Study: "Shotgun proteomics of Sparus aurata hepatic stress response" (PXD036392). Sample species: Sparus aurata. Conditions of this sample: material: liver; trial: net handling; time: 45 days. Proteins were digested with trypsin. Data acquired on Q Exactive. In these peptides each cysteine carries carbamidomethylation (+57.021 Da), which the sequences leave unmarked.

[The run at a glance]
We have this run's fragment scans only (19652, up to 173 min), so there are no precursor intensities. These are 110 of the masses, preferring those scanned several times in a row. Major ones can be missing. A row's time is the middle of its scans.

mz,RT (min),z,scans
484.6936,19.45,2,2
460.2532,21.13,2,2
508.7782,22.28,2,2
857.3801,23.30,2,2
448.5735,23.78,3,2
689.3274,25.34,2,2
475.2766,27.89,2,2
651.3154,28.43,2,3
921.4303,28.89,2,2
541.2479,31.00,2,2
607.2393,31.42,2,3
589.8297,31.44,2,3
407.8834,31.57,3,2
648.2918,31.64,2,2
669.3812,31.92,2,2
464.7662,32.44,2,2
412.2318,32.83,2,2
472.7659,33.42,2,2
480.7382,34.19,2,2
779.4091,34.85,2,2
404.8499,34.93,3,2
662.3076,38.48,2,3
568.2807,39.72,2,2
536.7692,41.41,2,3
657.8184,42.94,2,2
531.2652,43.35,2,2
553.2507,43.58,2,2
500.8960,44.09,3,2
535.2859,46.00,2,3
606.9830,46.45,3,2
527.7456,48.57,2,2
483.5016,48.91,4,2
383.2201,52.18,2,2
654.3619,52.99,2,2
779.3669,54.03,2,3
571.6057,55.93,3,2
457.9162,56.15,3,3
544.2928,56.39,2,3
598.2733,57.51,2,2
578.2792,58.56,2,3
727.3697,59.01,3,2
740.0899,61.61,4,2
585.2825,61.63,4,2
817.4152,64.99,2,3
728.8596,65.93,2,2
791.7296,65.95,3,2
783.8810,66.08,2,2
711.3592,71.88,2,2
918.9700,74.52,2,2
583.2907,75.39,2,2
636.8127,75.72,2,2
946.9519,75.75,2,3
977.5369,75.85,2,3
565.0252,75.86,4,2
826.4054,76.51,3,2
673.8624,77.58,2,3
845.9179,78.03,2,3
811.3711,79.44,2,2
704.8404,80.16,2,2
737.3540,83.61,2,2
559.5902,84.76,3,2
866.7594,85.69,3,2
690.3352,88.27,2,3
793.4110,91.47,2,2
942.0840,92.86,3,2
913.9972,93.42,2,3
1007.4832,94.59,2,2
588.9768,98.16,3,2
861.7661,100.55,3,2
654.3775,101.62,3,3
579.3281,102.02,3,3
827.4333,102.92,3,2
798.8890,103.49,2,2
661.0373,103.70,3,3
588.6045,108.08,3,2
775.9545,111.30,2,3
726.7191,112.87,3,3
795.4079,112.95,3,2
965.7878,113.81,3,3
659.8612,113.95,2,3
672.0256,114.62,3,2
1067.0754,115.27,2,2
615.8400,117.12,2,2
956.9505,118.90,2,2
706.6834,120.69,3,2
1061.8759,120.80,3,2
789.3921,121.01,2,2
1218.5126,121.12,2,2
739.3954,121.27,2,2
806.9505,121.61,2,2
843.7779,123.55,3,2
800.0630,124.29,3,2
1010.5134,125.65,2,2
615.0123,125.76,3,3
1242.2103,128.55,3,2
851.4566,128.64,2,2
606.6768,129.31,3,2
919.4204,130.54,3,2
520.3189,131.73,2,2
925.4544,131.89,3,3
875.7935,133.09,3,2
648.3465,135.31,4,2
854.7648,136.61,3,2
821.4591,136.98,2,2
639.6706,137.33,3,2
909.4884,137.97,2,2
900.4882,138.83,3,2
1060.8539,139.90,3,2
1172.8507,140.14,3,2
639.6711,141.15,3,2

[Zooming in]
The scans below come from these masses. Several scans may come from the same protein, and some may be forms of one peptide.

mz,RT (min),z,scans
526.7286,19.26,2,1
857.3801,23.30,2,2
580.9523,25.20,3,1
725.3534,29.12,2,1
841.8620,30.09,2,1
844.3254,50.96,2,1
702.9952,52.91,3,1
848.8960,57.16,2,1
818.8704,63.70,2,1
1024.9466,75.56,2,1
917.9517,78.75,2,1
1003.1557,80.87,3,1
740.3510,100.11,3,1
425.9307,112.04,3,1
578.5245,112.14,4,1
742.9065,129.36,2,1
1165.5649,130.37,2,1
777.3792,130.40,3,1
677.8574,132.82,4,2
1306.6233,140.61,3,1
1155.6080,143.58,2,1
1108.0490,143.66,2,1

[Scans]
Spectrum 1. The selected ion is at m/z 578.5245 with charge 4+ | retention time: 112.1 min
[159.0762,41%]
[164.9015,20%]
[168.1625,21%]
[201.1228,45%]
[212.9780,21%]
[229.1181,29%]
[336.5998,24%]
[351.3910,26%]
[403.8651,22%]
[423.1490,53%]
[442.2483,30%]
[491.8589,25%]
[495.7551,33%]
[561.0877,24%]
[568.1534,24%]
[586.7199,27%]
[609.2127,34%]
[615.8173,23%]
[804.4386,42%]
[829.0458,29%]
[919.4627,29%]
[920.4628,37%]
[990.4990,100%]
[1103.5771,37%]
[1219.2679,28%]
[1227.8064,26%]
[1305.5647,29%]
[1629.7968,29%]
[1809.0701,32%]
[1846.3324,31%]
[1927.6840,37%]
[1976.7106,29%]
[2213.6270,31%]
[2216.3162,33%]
First choice: DAYGSDIEEDIIADTSGHFKK
Est. probability: 0.90
Other contenders: nothing close
Fragment matches: a2 159.0762 | internal-YGSD 423.1490 | y9++ 495.7551 | b6 609.2127 | y7 804.4386 | y8 919.4627 | y9 990.4990 | y10 1103.5771

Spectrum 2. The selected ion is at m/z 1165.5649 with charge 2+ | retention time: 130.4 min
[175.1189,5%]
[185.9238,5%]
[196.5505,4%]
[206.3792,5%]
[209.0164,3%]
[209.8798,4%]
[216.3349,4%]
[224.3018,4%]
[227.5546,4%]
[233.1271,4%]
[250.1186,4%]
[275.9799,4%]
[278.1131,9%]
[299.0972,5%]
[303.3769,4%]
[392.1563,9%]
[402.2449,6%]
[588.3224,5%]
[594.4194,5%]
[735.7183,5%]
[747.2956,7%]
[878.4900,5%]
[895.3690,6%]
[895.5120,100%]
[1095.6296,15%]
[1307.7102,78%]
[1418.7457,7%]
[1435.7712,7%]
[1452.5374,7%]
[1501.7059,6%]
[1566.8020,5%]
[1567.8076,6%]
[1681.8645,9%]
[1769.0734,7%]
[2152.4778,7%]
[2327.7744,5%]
First choice: AVDNSYNMQPDTVPPIWNLR
Est. probability: 0.90
Other contenders: nothing close
Fragment matches: y1 175.1189 | internal-YN-CO 250.1186 | internal-YN 278.1131 | y3 402.2449 | y4 588.3224 | b7-NH3 747.2956 | y7-NH3 878.4900 | b8 895.3690 | y7 895.5120 | y9 1095.6296 | y11 1307.7102 | y12-NH3 1418.7457 | y12 1435.7712 | y13 1566.8020 | y13 13C 1567.8076

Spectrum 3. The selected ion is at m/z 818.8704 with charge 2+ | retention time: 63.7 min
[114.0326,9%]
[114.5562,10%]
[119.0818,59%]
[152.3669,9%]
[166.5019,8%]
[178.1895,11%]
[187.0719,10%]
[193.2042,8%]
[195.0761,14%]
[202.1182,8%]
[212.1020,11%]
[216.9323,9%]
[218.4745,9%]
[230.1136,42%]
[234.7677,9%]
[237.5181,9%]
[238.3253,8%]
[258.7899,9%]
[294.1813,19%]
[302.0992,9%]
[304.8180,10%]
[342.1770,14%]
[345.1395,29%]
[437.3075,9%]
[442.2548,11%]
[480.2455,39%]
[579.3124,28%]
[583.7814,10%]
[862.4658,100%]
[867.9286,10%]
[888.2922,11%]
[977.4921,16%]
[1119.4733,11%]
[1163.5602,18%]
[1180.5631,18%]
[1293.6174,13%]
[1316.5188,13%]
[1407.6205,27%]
First choice: TQDEGEDPSVVGEFK
Est. probability: 0.99
Other contenders: nothing close
Fragment matches: internal-EG 187.0719 | a2 202.1182 | b2-H2O 212.1020 | b2 230.1136 | y2 294.1813 | internal-DEG 302.0992 | b3 345.1395 | y4 480.2455 | y5 579.3124 | y8 862.4658 | y9 977.4921 | y11 1163.5602 | y13 1407.6205

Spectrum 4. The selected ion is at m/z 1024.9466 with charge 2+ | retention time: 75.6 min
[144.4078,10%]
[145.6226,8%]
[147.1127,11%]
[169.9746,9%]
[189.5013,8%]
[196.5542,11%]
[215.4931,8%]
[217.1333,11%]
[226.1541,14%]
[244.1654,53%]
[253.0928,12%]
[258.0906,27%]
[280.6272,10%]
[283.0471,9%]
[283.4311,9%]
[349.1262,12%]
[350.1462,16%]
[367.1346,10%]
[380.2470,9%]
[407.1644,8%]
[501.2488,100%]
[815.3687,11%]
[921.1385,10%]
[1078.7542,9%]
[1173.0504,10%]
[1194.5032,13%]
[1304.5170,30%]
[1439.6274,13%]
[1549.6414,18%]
First choice: FPHDNPFTYDGAADPCPK
Est. probability: 0.90
Other contenders: nothing close
Fragment matches: y1 147.1127 | a2 217.1333 | y2-H2O 226.1541 | y2 244.1654 | internal-HD 253.0928 | internal-PC 258.0906 | internal-PHD 350.1462 | internal-HDN 367.1346 | y4 501.2488 | y8 815.3687 | y11 1194.5032

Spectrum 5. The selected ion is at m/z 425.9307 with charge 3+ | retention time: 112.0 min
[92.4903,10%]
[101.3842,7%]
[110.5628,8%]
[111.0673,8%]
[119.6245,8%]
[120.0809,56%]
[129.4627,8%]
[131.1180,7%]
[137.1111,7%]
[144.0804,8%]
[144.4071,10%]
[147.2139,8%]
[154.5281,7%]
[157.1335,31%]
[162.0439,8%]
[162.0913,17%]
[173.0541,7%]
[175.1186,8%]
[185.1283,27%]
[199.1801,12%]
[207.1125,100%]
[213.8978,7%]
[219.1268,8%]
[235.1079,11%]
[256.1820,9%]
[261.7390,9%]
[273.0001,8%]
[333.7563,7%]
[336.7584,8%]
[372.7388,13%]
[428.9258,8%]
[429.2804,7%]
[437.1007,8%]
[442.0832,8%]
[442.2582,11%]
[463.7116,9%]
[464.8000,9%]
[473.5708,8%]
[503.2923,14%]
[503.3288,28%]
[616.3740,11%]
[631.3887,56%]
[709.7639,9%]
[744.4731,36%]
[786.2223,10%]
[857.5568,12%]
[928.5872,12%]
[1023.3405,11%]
First choice: SFLALIQSIRK
Est. probability: 0.99
Other contenders: nothing close
Fragment matches: imm(F) 120.0809 | internal-LA-CO 157.1335 | internal-LA 185.1283 | a2 207.1125 | b2 235.1079 | y6++ 372.7388 | y7++ 429.2804 | y8++ 464.8000 | y4 503.3288 | y5 631.3887 | y6 744.4731 | y7 857.5568 | y8 928.5872

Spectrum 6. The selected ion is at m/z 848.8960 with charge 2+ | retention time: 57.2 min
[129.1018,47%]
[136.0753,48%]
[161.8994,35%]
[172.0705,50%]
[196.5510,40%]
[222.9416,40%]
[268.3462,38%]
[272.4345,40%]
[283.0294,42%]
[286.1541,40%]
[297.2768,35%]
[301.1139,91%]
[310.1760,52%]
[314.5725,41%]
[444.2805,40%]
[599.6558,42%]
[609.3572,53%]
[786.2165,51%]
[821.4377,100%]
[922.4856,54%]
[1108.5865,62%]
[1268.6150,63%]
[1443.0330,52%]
First choice: NGEQCSVTPDVTVYK
Est. probability: 0.99
Other contenders: nothing close
Fragment matches: y1-H2O 129.1018 | imm(Y) 136.0753 | b2 172.0705 | b3 301.1139 | y2 310.1760 | y5 609.3572 | y7 821.4377 | y8 922.4856 | y10 1108.5865 | y11 1268.6150

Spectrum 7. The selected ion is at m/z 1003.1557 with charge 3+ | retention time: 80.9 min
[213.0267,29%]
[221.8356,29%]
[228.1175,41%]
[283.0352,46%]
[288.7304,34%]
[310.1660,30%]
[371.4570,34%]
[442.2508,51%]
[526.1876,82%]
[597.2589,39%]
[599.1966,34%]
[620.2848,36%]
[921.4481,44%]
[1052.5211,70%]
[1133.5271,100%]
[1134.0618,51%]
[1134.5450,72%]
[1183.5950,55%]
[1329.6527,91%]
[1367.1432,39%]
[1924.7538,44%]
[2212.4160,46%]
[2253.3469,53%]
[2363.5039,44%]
First choice: QGGQGDVVYPIGYSEKPVPDTSIQETDK
Est. probability: 0.90
Other contenders: nothing close
Fragment matches: b6-NH3 526.1876 | y5 620.2848 | y8 921.4481 | y19++ 1052.5211 | y10 1133.5271 | y20++ 1134.0618 | y21++ 1183.5950 | y12 1329.6527

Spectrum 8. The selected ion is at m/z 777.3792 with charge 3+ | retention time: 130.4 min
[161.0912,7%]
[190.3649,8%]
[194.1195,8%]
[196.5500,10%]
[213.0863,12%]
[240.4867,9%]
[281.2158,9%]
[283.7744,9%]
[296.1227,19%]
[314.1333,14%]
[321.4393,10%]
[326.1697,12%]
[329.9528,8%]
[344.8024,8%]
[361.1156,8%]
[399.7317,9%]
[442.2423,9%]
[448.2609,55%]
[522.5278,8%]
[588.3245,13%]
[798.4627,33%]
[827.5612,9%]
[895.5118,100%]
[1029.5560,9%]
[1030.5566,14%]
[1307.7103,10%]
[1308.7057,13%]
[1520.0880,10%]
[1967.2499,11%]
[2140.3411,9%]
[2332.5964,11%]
Same neutral mass as scan 2, at another charge and at about the same time. The peaks in common include that scan's y4, y7 and y11.
First choice: AVDNSYNMQPDTVPPIWNLR
Est. probability: 0.60
Other contenders: nothing close
Fragment matches: internal-PD 213.0863 | internal-PDT-H2O 296.1227 | internal-PDT 314.1333 | y6++ 399.7317 | y7++ 448.2609 | y4 588.3245 | y6 798.4627 | y7 895.5118 | y11 1307.7103 | y11 13C 1308.7057

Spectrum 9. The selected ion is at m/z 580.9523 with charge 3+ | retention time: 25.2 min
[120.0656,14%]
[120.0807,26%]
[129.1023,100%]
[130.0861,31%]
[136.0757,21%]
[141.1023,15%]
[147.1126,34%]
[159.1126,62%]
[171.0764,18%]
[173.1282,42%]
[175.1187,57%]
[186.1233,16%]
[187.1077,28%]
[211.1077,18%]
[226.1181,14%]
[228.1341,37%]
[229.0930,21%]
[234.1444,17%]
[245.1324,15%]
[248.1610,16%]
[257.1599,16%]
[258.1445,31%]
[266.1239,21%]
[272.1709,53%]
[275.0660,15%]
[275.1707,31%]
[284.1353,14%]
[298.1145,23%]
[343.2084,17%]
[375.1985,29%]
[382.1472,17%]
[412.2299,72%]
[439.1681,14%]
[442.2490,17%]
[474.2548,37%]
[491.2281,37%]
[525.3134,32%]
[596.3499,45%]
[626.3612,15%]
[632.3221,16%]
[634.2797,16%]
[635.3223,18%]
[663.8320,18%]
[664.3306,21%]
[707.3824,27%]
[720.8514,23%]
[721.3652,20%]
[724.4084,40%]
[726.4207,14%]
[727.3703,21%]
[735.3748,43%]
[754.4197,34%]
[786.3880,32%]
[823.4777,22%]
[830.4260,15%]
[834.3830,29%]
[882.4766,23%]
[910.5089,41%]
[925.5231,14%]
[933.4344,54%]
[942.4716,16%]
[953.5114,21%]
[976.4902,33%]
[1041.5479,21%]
First choice: VSGGGGGGGGGMSVQAIHQK
Est. probability: 0.99
Other contenders: nothing close
Fragment matches: y1-H2O 129.1023 | y1-NH3 130.0861 | y1 147.1126 | a2 159.1126 | b2 187.1077 | b3-H2O 226.1181 | internal-GGGG 229.0930 | y2-H2O 257.1599 | y2-NH3 258.1445 | y2 275.1707 | y3 412.2299 | y4 525.3134 | y5 596.3499 | y13++ 635.3223 | y14++ 663.8320 | y14++ 13C 664.3306 | y6-NH3 707.3824 | y16++ 720.8514 | y6 724.4084 | y7 823.4777 | y8 910.5089 | y9 1041.5479

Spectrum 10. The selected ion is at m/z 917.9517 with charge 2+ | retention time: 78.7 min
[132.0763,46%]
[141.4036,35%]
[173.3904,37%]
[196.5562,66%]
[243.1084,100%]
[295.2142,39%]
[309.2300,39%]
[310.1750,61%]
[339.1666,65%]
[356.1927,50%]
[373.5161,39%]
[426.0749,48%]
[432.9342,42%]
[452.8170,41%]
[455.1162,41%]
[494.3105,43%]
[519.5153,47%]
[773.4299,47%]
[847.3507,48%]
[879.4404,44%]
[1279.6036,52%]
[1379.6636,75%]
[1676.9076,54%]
First choice: NQLTVAEAEHFDAVYK
Est. probability: 0.90
Other contenders: nothing close
Fragment matches: b2 243.1084 | y2 310.1750 | b3-NH3 339.1666 | b3 356.1927 | y7 879.4404 | y11 1279.6036

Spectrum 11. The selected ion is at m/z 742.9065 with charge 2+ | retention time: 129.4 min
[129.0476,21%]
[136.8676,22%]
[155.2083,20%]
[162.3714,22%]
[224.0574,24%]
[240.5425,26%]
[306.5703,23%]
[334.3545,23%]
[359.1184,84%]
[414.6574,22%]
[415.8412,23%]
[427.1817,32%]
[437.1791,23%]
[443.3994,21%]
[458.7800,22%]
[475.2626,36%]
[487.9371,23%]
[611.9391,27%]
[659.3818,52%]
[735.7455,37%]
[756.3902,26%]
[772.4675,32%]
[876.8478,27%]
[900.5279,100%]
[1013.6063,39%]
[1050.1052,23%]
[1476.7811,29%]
First choice: DDQLIQLAISNVR
Est. probability: 0.99
Other contenders: nothing close
Fragment matches: b3 359.1184 | y4 475.2626 | y6 659.3818 | y7 772.4675 | y8 900.5279 | y9 1013.6063

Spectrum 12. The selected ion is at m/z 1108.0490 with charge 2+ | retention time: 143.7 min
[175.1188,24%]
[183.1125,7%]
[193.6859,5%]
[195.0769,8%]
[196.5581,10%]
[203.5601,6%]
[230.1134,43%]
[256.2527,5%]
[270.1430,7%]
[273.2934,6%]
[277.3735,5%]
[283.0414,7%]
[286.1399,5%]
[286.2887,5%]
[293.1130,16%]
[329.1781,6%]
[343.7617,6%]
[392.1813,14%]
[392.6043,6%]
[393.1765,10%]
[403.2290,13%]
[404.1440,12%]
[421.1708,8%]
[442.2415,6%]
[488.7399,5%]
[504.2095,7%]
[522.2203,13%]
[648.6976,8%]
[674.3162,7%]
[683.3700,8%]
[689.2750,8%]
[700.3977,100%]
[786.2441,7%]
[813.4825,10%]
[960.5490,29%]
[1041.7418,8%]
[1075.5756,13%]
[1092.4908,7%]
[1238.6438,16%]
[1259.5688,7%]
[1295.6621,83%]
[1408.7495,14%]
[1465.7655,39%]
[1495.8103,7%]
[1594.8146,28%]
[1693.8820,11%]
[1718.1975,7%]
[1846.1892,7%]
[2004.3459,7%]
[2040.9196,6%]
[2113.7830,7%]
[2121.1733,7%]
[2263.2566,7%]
First choice: TQYEVEGIGYDFIPTVLDR
Est. probability: 0.99
Other contenders: nothing close
Fragment matches: y1 175.1188 | b2 230.1134 | internal-VEG 286.1399 | internal-YE 293.1130 | internal-YEV 392.1813 | b3 393.1765 | y3 403.2290 | internal-QYE 421.1708 | b4-H2O 504.2095 | b4 522.2203 | y6-NH3 683.3700 | y6 700.3977 | y7 813.4825 | y8 960.5490 | y9 1075.5756 | y10 1238.6438 | y11 1295.6621 | y12 1408.7495 | y13 1465.7655 | y14 1594.8146 | y15 1693.8820

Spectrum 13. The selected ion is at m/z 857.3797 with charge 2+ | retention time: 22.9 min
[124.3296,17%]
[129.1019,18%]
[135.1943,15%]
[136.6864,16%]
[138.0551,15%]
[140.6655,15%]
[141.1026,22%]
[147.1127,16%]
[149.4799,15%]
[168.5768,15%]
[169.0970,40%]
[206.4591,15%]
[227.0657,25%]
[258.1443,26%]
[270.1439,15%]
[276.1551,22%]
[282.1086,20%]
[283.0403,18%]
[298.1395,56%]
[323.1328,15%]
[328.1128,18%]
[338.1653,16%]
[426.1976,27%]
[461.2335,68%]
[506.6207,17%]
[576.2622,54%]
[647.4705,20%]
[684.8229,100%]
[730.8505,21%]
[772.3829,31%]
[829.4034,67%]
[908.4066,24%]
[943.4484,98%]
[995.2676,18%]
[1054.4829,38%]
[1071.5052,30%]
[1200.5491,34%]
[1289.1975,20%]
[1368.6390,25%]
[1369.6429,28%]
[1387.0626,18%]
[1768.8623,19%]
First choice: EDTPAEQNGPVN(deam)GQEK
Est. probability: 0.99
Other contenders: nothing close
Fragment matches: y1-H2O 129.1019 | internal-PA-CO 141.1026 | y1 147.1127 | internal-PA 169.0970 | b2-H2O 227.0657 | y2-H2O 258.1443 | internal-TPA 270.1439 | y2 276.1551 | internal-PAE 298.1395 | b3-H2O 328.1128 | internal-PAEQ 426.1976 | y4 461.2335 | y5 576.2622 | y13++ 684.8229 | y7 772.3829 | y8 829.4034 | y9 943.4484 | y10-NH3 1054.4829 | y10 1071.5052 | y11 1200.5491 | y13 1368.6390 | y13 13C 1369.6429

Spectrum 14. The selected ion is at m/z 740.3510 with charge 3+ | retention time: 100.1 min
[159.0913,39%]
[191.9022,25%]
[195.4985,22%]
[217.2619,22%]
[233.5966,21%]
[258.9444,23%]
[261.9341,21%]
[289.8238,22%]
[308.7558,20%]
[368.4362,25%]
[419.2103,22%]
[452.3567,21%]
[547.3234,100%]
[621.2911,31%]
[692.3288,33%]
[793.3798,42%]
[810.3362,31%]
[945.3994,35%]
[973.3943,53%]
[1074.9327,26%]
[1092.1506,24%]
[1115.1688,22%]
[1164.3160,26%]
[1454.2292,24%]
First choice: TVNDHENYIPCTLDPVFGK
Est. probability: 0.60
Other contenders: nothing close
Fragment matches: y5 547.3234 | b7 810.3362 | a8 945.3994 | b8 973.3943

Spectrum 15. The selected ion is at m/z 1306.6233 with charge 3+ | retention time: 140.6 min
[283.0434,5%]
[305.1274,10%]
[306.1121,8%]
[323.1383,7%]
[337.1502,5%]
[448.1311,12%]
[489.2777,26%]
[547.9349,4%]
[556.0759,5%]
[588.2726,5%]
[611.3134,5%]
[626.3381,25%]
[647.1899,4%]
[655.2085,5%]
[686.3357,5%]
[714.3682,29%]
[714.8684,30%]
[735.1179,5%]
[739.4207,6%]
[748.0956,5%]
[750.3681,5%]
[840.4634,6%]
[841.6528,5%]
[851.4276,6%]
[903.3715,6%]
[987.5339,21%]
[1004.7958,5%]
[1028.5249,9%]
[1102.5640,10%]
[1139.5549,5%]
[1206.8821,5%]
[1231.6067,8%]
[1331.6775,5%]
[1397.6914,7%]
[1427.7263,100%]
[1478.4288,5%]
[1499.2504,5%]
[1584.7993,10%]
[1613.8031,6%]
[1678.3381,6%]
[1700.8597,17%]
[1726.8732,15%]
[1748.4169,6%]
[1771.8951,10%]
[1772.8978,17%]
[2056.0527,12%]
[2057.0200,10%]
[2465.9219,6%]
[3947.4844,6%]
First choice: SMSCPSTGLTEENLNQIGQVASSVPVEDFTIHGGLSR
Est. probability: 0.90
Other contenders: nothing close
Fragment matches: b3 306.1121 | b4-H2O 448.1311 | y5 489.2777 | y6 626.3381 | y13++ 714.3682 | y13++ 13C 714.8684 | y7 739.4207 | y8 840.4634 | b9-H2O 903.3715 | y9 987.5339 | y20++ 1028.5249 | y10 1102.5640 | y11 1231.6067 | y13 1427.7263 | y28++ 1499.2504 | y32++ 1678.3381 | y16 1700.8597 | y33++ 1726.8732 | y17 1771.8951 | y17 13C 1772.8978 | y20 2056.0527

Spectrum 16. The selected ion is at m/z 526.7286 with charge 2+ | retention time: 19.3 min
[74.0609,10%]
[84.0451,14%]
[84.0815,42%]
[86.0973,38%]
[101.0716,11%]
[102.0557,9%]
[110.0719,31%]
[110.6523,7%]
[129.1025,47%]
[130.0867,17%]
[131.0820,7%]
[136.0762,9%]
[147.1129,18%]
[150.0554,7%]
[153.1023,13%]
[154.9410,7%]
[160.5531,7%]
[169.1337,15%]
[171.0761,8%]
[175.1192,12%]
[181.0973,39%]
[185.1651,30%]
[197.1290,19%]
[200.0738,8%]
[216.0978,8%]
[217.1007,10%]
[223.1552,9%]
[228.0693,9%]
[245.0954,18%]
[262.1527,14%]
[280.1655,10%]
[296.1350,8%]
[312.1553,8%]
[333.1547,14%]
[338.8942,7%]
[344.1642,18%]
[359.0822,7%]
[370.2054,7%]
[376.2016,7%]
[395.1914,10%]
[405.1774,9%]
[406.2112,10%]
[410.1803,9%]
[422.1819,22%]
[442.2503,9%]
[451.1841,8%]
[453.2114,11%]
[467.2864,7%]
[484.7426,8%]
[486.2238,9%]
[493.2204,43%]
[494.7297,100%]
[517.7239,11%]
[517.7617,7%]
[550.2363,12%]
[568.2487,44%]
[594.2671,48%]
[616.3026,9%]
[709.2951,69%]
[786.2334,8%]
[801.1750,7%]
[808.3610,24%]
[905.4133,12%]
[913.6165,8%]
First choice: M(ox)PVDTACSR
Est. probability: 0.99
Other contenders: nothing close
Fragment matches: imm(T) 74.0609 | y1 175.1192 | b2-CH4SO 181.0973 | a2 217.1007 | b2 245.0954 | y2 262.1527 | b3-CH4SO 280.1655 | internal-PVD 312.1553 | b3 344.1642 | b4-CH4SO 395.1914 | y3 422.1819 | y8++ 453.2114 | y4 493.2204 | parent-CH4SO++ 494.7297 | parent-H2O++ 517.7239 | y5 594.2671 | y6 709.2951 | y7 808.3610 | y8 905.4133

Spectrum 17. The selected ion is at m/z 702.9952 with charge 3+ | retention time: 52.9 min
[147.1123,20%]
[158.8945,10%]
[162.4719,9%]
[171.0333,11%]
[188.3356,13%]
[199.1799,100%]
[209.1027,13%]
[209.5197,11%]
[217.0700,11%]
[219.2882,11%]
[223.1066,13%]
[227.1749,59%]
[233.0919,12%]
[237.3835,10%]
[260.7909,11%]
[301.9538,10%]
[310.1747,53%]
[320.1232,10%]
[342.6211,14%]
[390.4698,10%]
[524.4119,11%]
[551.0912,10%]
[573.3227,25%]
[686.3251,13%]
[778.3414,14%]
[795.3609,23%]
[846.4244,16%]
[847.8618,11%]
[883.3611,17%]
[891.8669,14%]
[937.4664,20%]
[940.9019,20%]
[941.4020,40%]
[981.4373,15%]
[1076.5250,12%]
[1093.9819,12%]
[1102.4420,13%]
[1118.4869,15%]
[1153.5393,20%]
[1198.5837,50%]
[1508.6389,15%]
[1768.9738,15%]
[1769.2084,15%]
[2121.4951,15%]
First choice: IIVSADESSSHWQQNDYK
Est. probability: 0.90
Other contenders: nothing close
Fragment matches: y1 147.1123 | a2 199.1799 | b2 227.1749 | y2 310.1747 | y6-NH3 778.3414 | y6 795.3609 | y16++ 940.9019 | y16++ 13C 941.4020 | y7 981.4373 | y12 1508.6389

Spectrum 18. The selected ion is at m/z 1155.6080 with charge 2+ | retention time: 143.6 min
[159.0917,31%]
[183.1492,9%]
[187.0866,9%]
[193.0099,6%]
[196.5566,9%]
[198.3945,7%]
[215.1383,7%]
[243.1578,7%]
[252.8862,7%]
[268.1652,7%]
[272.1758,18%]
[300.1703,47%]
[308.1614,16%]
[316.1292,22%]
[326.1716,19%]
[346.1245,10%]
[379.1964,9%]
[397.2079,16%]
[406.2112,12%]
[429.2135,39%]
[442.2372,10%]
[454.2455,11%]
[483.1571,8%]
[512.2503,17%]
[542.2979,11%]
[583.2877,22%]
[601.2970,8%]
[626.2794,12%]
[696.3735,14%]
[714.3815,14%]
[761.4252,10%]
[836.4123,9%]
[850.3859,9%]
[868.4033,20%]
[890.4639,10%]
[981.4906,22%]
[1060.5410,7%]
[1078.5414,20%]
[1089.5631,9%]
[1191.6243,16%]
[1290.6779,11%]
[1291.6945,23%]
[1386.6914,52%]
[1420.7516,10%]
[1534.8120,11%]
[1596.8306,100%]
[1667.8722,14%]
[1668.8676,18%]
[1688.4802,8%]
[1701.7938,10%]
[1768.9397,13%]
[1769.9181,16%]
First choice: LWELTAPLPAEAQELEIVCK
Est. probability: 0.99
Other contenders: nothing close
Fragment matches: imm(W) 159.0917 | internal-LT 215.1383 | a2 272.1758 | b2 300.1703 | internal-WE 316.1292 | y3 406.2112 | b3 429.2135 | b4 542.2979 | y10-NH3++ 601.2970 | internal-PAEAQE 626.2794 | b6-H2O 696.3735 | b6 714.3815 | y6 761.4252 | y7 890.4639 | y9 1089.5631 | y12 1386.6914 | b13 1420.7516 | y14 1596.8306 | y15 1667.8722 | y15 13C 1668.8676

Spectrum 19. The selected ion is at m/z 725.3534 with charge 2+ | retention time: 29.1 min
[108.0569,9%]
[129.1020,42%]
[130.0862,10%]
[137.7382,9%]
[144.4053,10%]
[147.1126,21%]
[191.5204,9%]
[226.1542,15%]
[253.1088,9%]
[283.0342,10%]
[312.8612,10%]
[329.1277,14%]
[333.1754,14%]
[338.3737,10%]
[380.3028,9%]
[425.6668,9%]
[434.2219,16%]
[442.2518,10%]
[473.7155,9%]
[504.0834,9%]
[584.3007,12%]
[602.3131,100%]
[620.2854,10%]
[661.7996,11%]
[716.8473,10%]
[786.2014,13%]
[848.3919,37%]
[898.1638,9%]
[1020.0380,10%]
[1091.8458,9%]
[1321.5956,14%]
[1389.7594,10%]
First choice: KPACYLDPATGEK
Est. probability: 0.99
Other contenders: nothing close
Fragment matches: y1-H2O 129.1020 | y1-NH3 130.0862 | y1 147.1126 | b2 226.1542 | internal-PAC 329.1277 | y3 333.1754 | y4 434.2219 | y6-H2O 584.3007 | y6 602.3131 | b5 620.2854 | parent-NH3++ 716.8473 | b7 848.3919 | y12 1321.5956

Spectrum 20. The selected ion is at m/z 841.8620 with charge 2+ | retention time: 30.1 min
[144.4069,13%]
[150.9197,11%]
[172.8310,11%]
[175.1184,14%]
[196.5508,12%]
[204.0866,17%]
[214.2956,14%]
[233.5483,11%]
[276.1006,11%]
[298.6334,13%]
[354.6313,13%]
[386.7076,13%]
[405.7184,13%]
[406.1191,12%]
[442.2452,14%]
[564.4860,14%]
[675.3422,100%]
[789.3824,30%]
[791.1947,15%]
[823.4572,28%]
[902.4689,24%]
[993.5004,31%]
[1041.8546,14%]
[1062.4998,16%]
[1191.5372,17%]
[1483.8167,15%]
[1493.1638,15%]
First choice: MSGESECLNPSTQSR
Est. probability: 0.99
Other contenders: nothing close
Fragment matches: y1 175.1184 | b3 276.1006 | y6 675.3422 | y7 789.3824 | y8 902.4689 | y9 1062.4998 | y10 1191.5372

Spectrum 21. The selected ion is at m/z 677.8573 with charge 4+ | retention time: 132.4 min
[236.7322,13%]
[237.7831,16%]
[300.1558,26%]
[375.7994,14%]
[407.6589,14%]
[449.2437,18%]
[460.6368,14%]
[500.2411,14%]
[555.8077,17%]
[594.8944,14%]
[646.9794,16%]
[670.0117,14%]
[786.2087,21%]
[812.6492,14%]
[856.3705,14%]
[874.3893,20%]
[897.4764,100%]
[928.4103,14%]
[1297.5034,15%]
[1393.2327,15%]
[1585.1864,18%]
First choice: none found

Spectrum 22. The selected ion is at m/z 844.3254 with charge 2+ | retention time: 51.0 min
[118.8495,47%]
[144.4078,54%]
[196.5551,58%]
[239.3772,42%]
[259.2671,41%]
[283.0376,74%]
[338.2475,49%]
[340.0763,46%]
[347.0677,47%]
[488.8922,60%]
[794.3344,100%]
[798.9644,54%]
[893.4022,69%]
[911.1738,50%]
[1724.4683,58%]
First choice: EAMDGCMVEESNGMK
Est. probability: 0.60
Other contenders: nothing close
Fragment matches: y7 794.3344 | y8 893.4022

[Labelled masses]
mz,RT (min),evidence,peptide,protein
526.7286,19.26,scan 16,M(ox)PVDTACSR,DSP
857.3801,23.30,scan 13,EDTPAEQNGPVN(deam)GQEK,HSPA4
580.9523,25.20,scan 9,VSGGGGGGGGGMSVQAIHQK,DSP
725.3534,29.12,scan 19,KPACYLDPATGEK,DSP
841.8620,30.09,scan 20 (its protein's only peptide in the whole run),MSGESECLNPSTQSR,SLK (rests on one peptide)
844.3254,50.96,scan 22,EAMDGCMVEESNGMK (uncertain),"DSP, if the peptide is right"
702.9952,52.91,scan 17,IIVSADESSSHWQQNDYK,SUOX
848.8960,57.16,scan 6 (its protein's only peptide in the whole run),NGEQCSVTPDVTVYK,Ig-like domain-containing protein (A0A671WZL5) (rests on one peptide)
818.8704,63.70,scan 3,TQDEGEDPSVVGEFK,DYSF
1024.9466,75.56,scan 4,FPHDNPFTYDGAADPCPK,Saxitoxin and tetrodotoxin-binding protein 1-like (A0A671UWA6)
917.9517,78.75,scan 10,NQLTVAEAEHFDAVYK,Sulfotransferase (A0A671VI54)
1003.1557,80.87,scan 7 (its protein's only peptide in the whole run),QGGQGDVVYPIGYSEKPVPDTSIQETDK,EMC4 (rests on one peptide)
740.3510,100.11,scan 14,TVNDHENYIPCTLDPVFGK (uncertain),"DYSF, if the peptide is right"
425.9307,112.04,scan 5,SFLALIQSIRK,MTTP
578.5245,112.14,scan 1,DAYGSDIEEDIIADTSGHFKK,ANXA6
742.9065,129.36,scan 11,DDQLIQLAISNVR,MTTP
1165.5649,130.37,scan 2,AVDNSYNMQPDTVPPIWNLR,SUOX
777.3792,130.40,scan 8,AVDNSYNMQPDTVPPIWNLR (uncertain),"SUOX, if the peptide is right"
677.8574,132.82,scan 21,not assigned,-
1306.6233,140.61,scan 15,SMSCPSTGLTEENLNQIGQVASSVPVEDFTIHGGLSR,a variant or close relative of ogdh
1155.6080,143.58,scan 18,LWELTAPLPAEAQELEIVCK,SUOX
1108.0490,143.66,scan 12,TQYEVEGIGYDFIPTVLDR,CBS

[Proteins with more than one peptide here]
- Scans 2, 17 and 18: 3 peptides of Sulfite oxidase, mitochondrial (SUOX, A0A671Y9Y1). These scans cover residues 397-414 and 513-552 of its 573 residues. Scan 8 may belong here too.
- Scans 5 and 11: 2 peptides of Microsomal triglyceride transfer protein (MTTP, A0A671WSY9). These scans cover residues 82-94 and 334-344 of its 893 residues.
- Scans 9, 16 and 19: 3 peptides of Desmoplakin (DSP, A0A671Y523). These scans cover residues 68-87, 1912-1920 and 2010-2022 of its 2715 residues. Scan 22 may belong here too.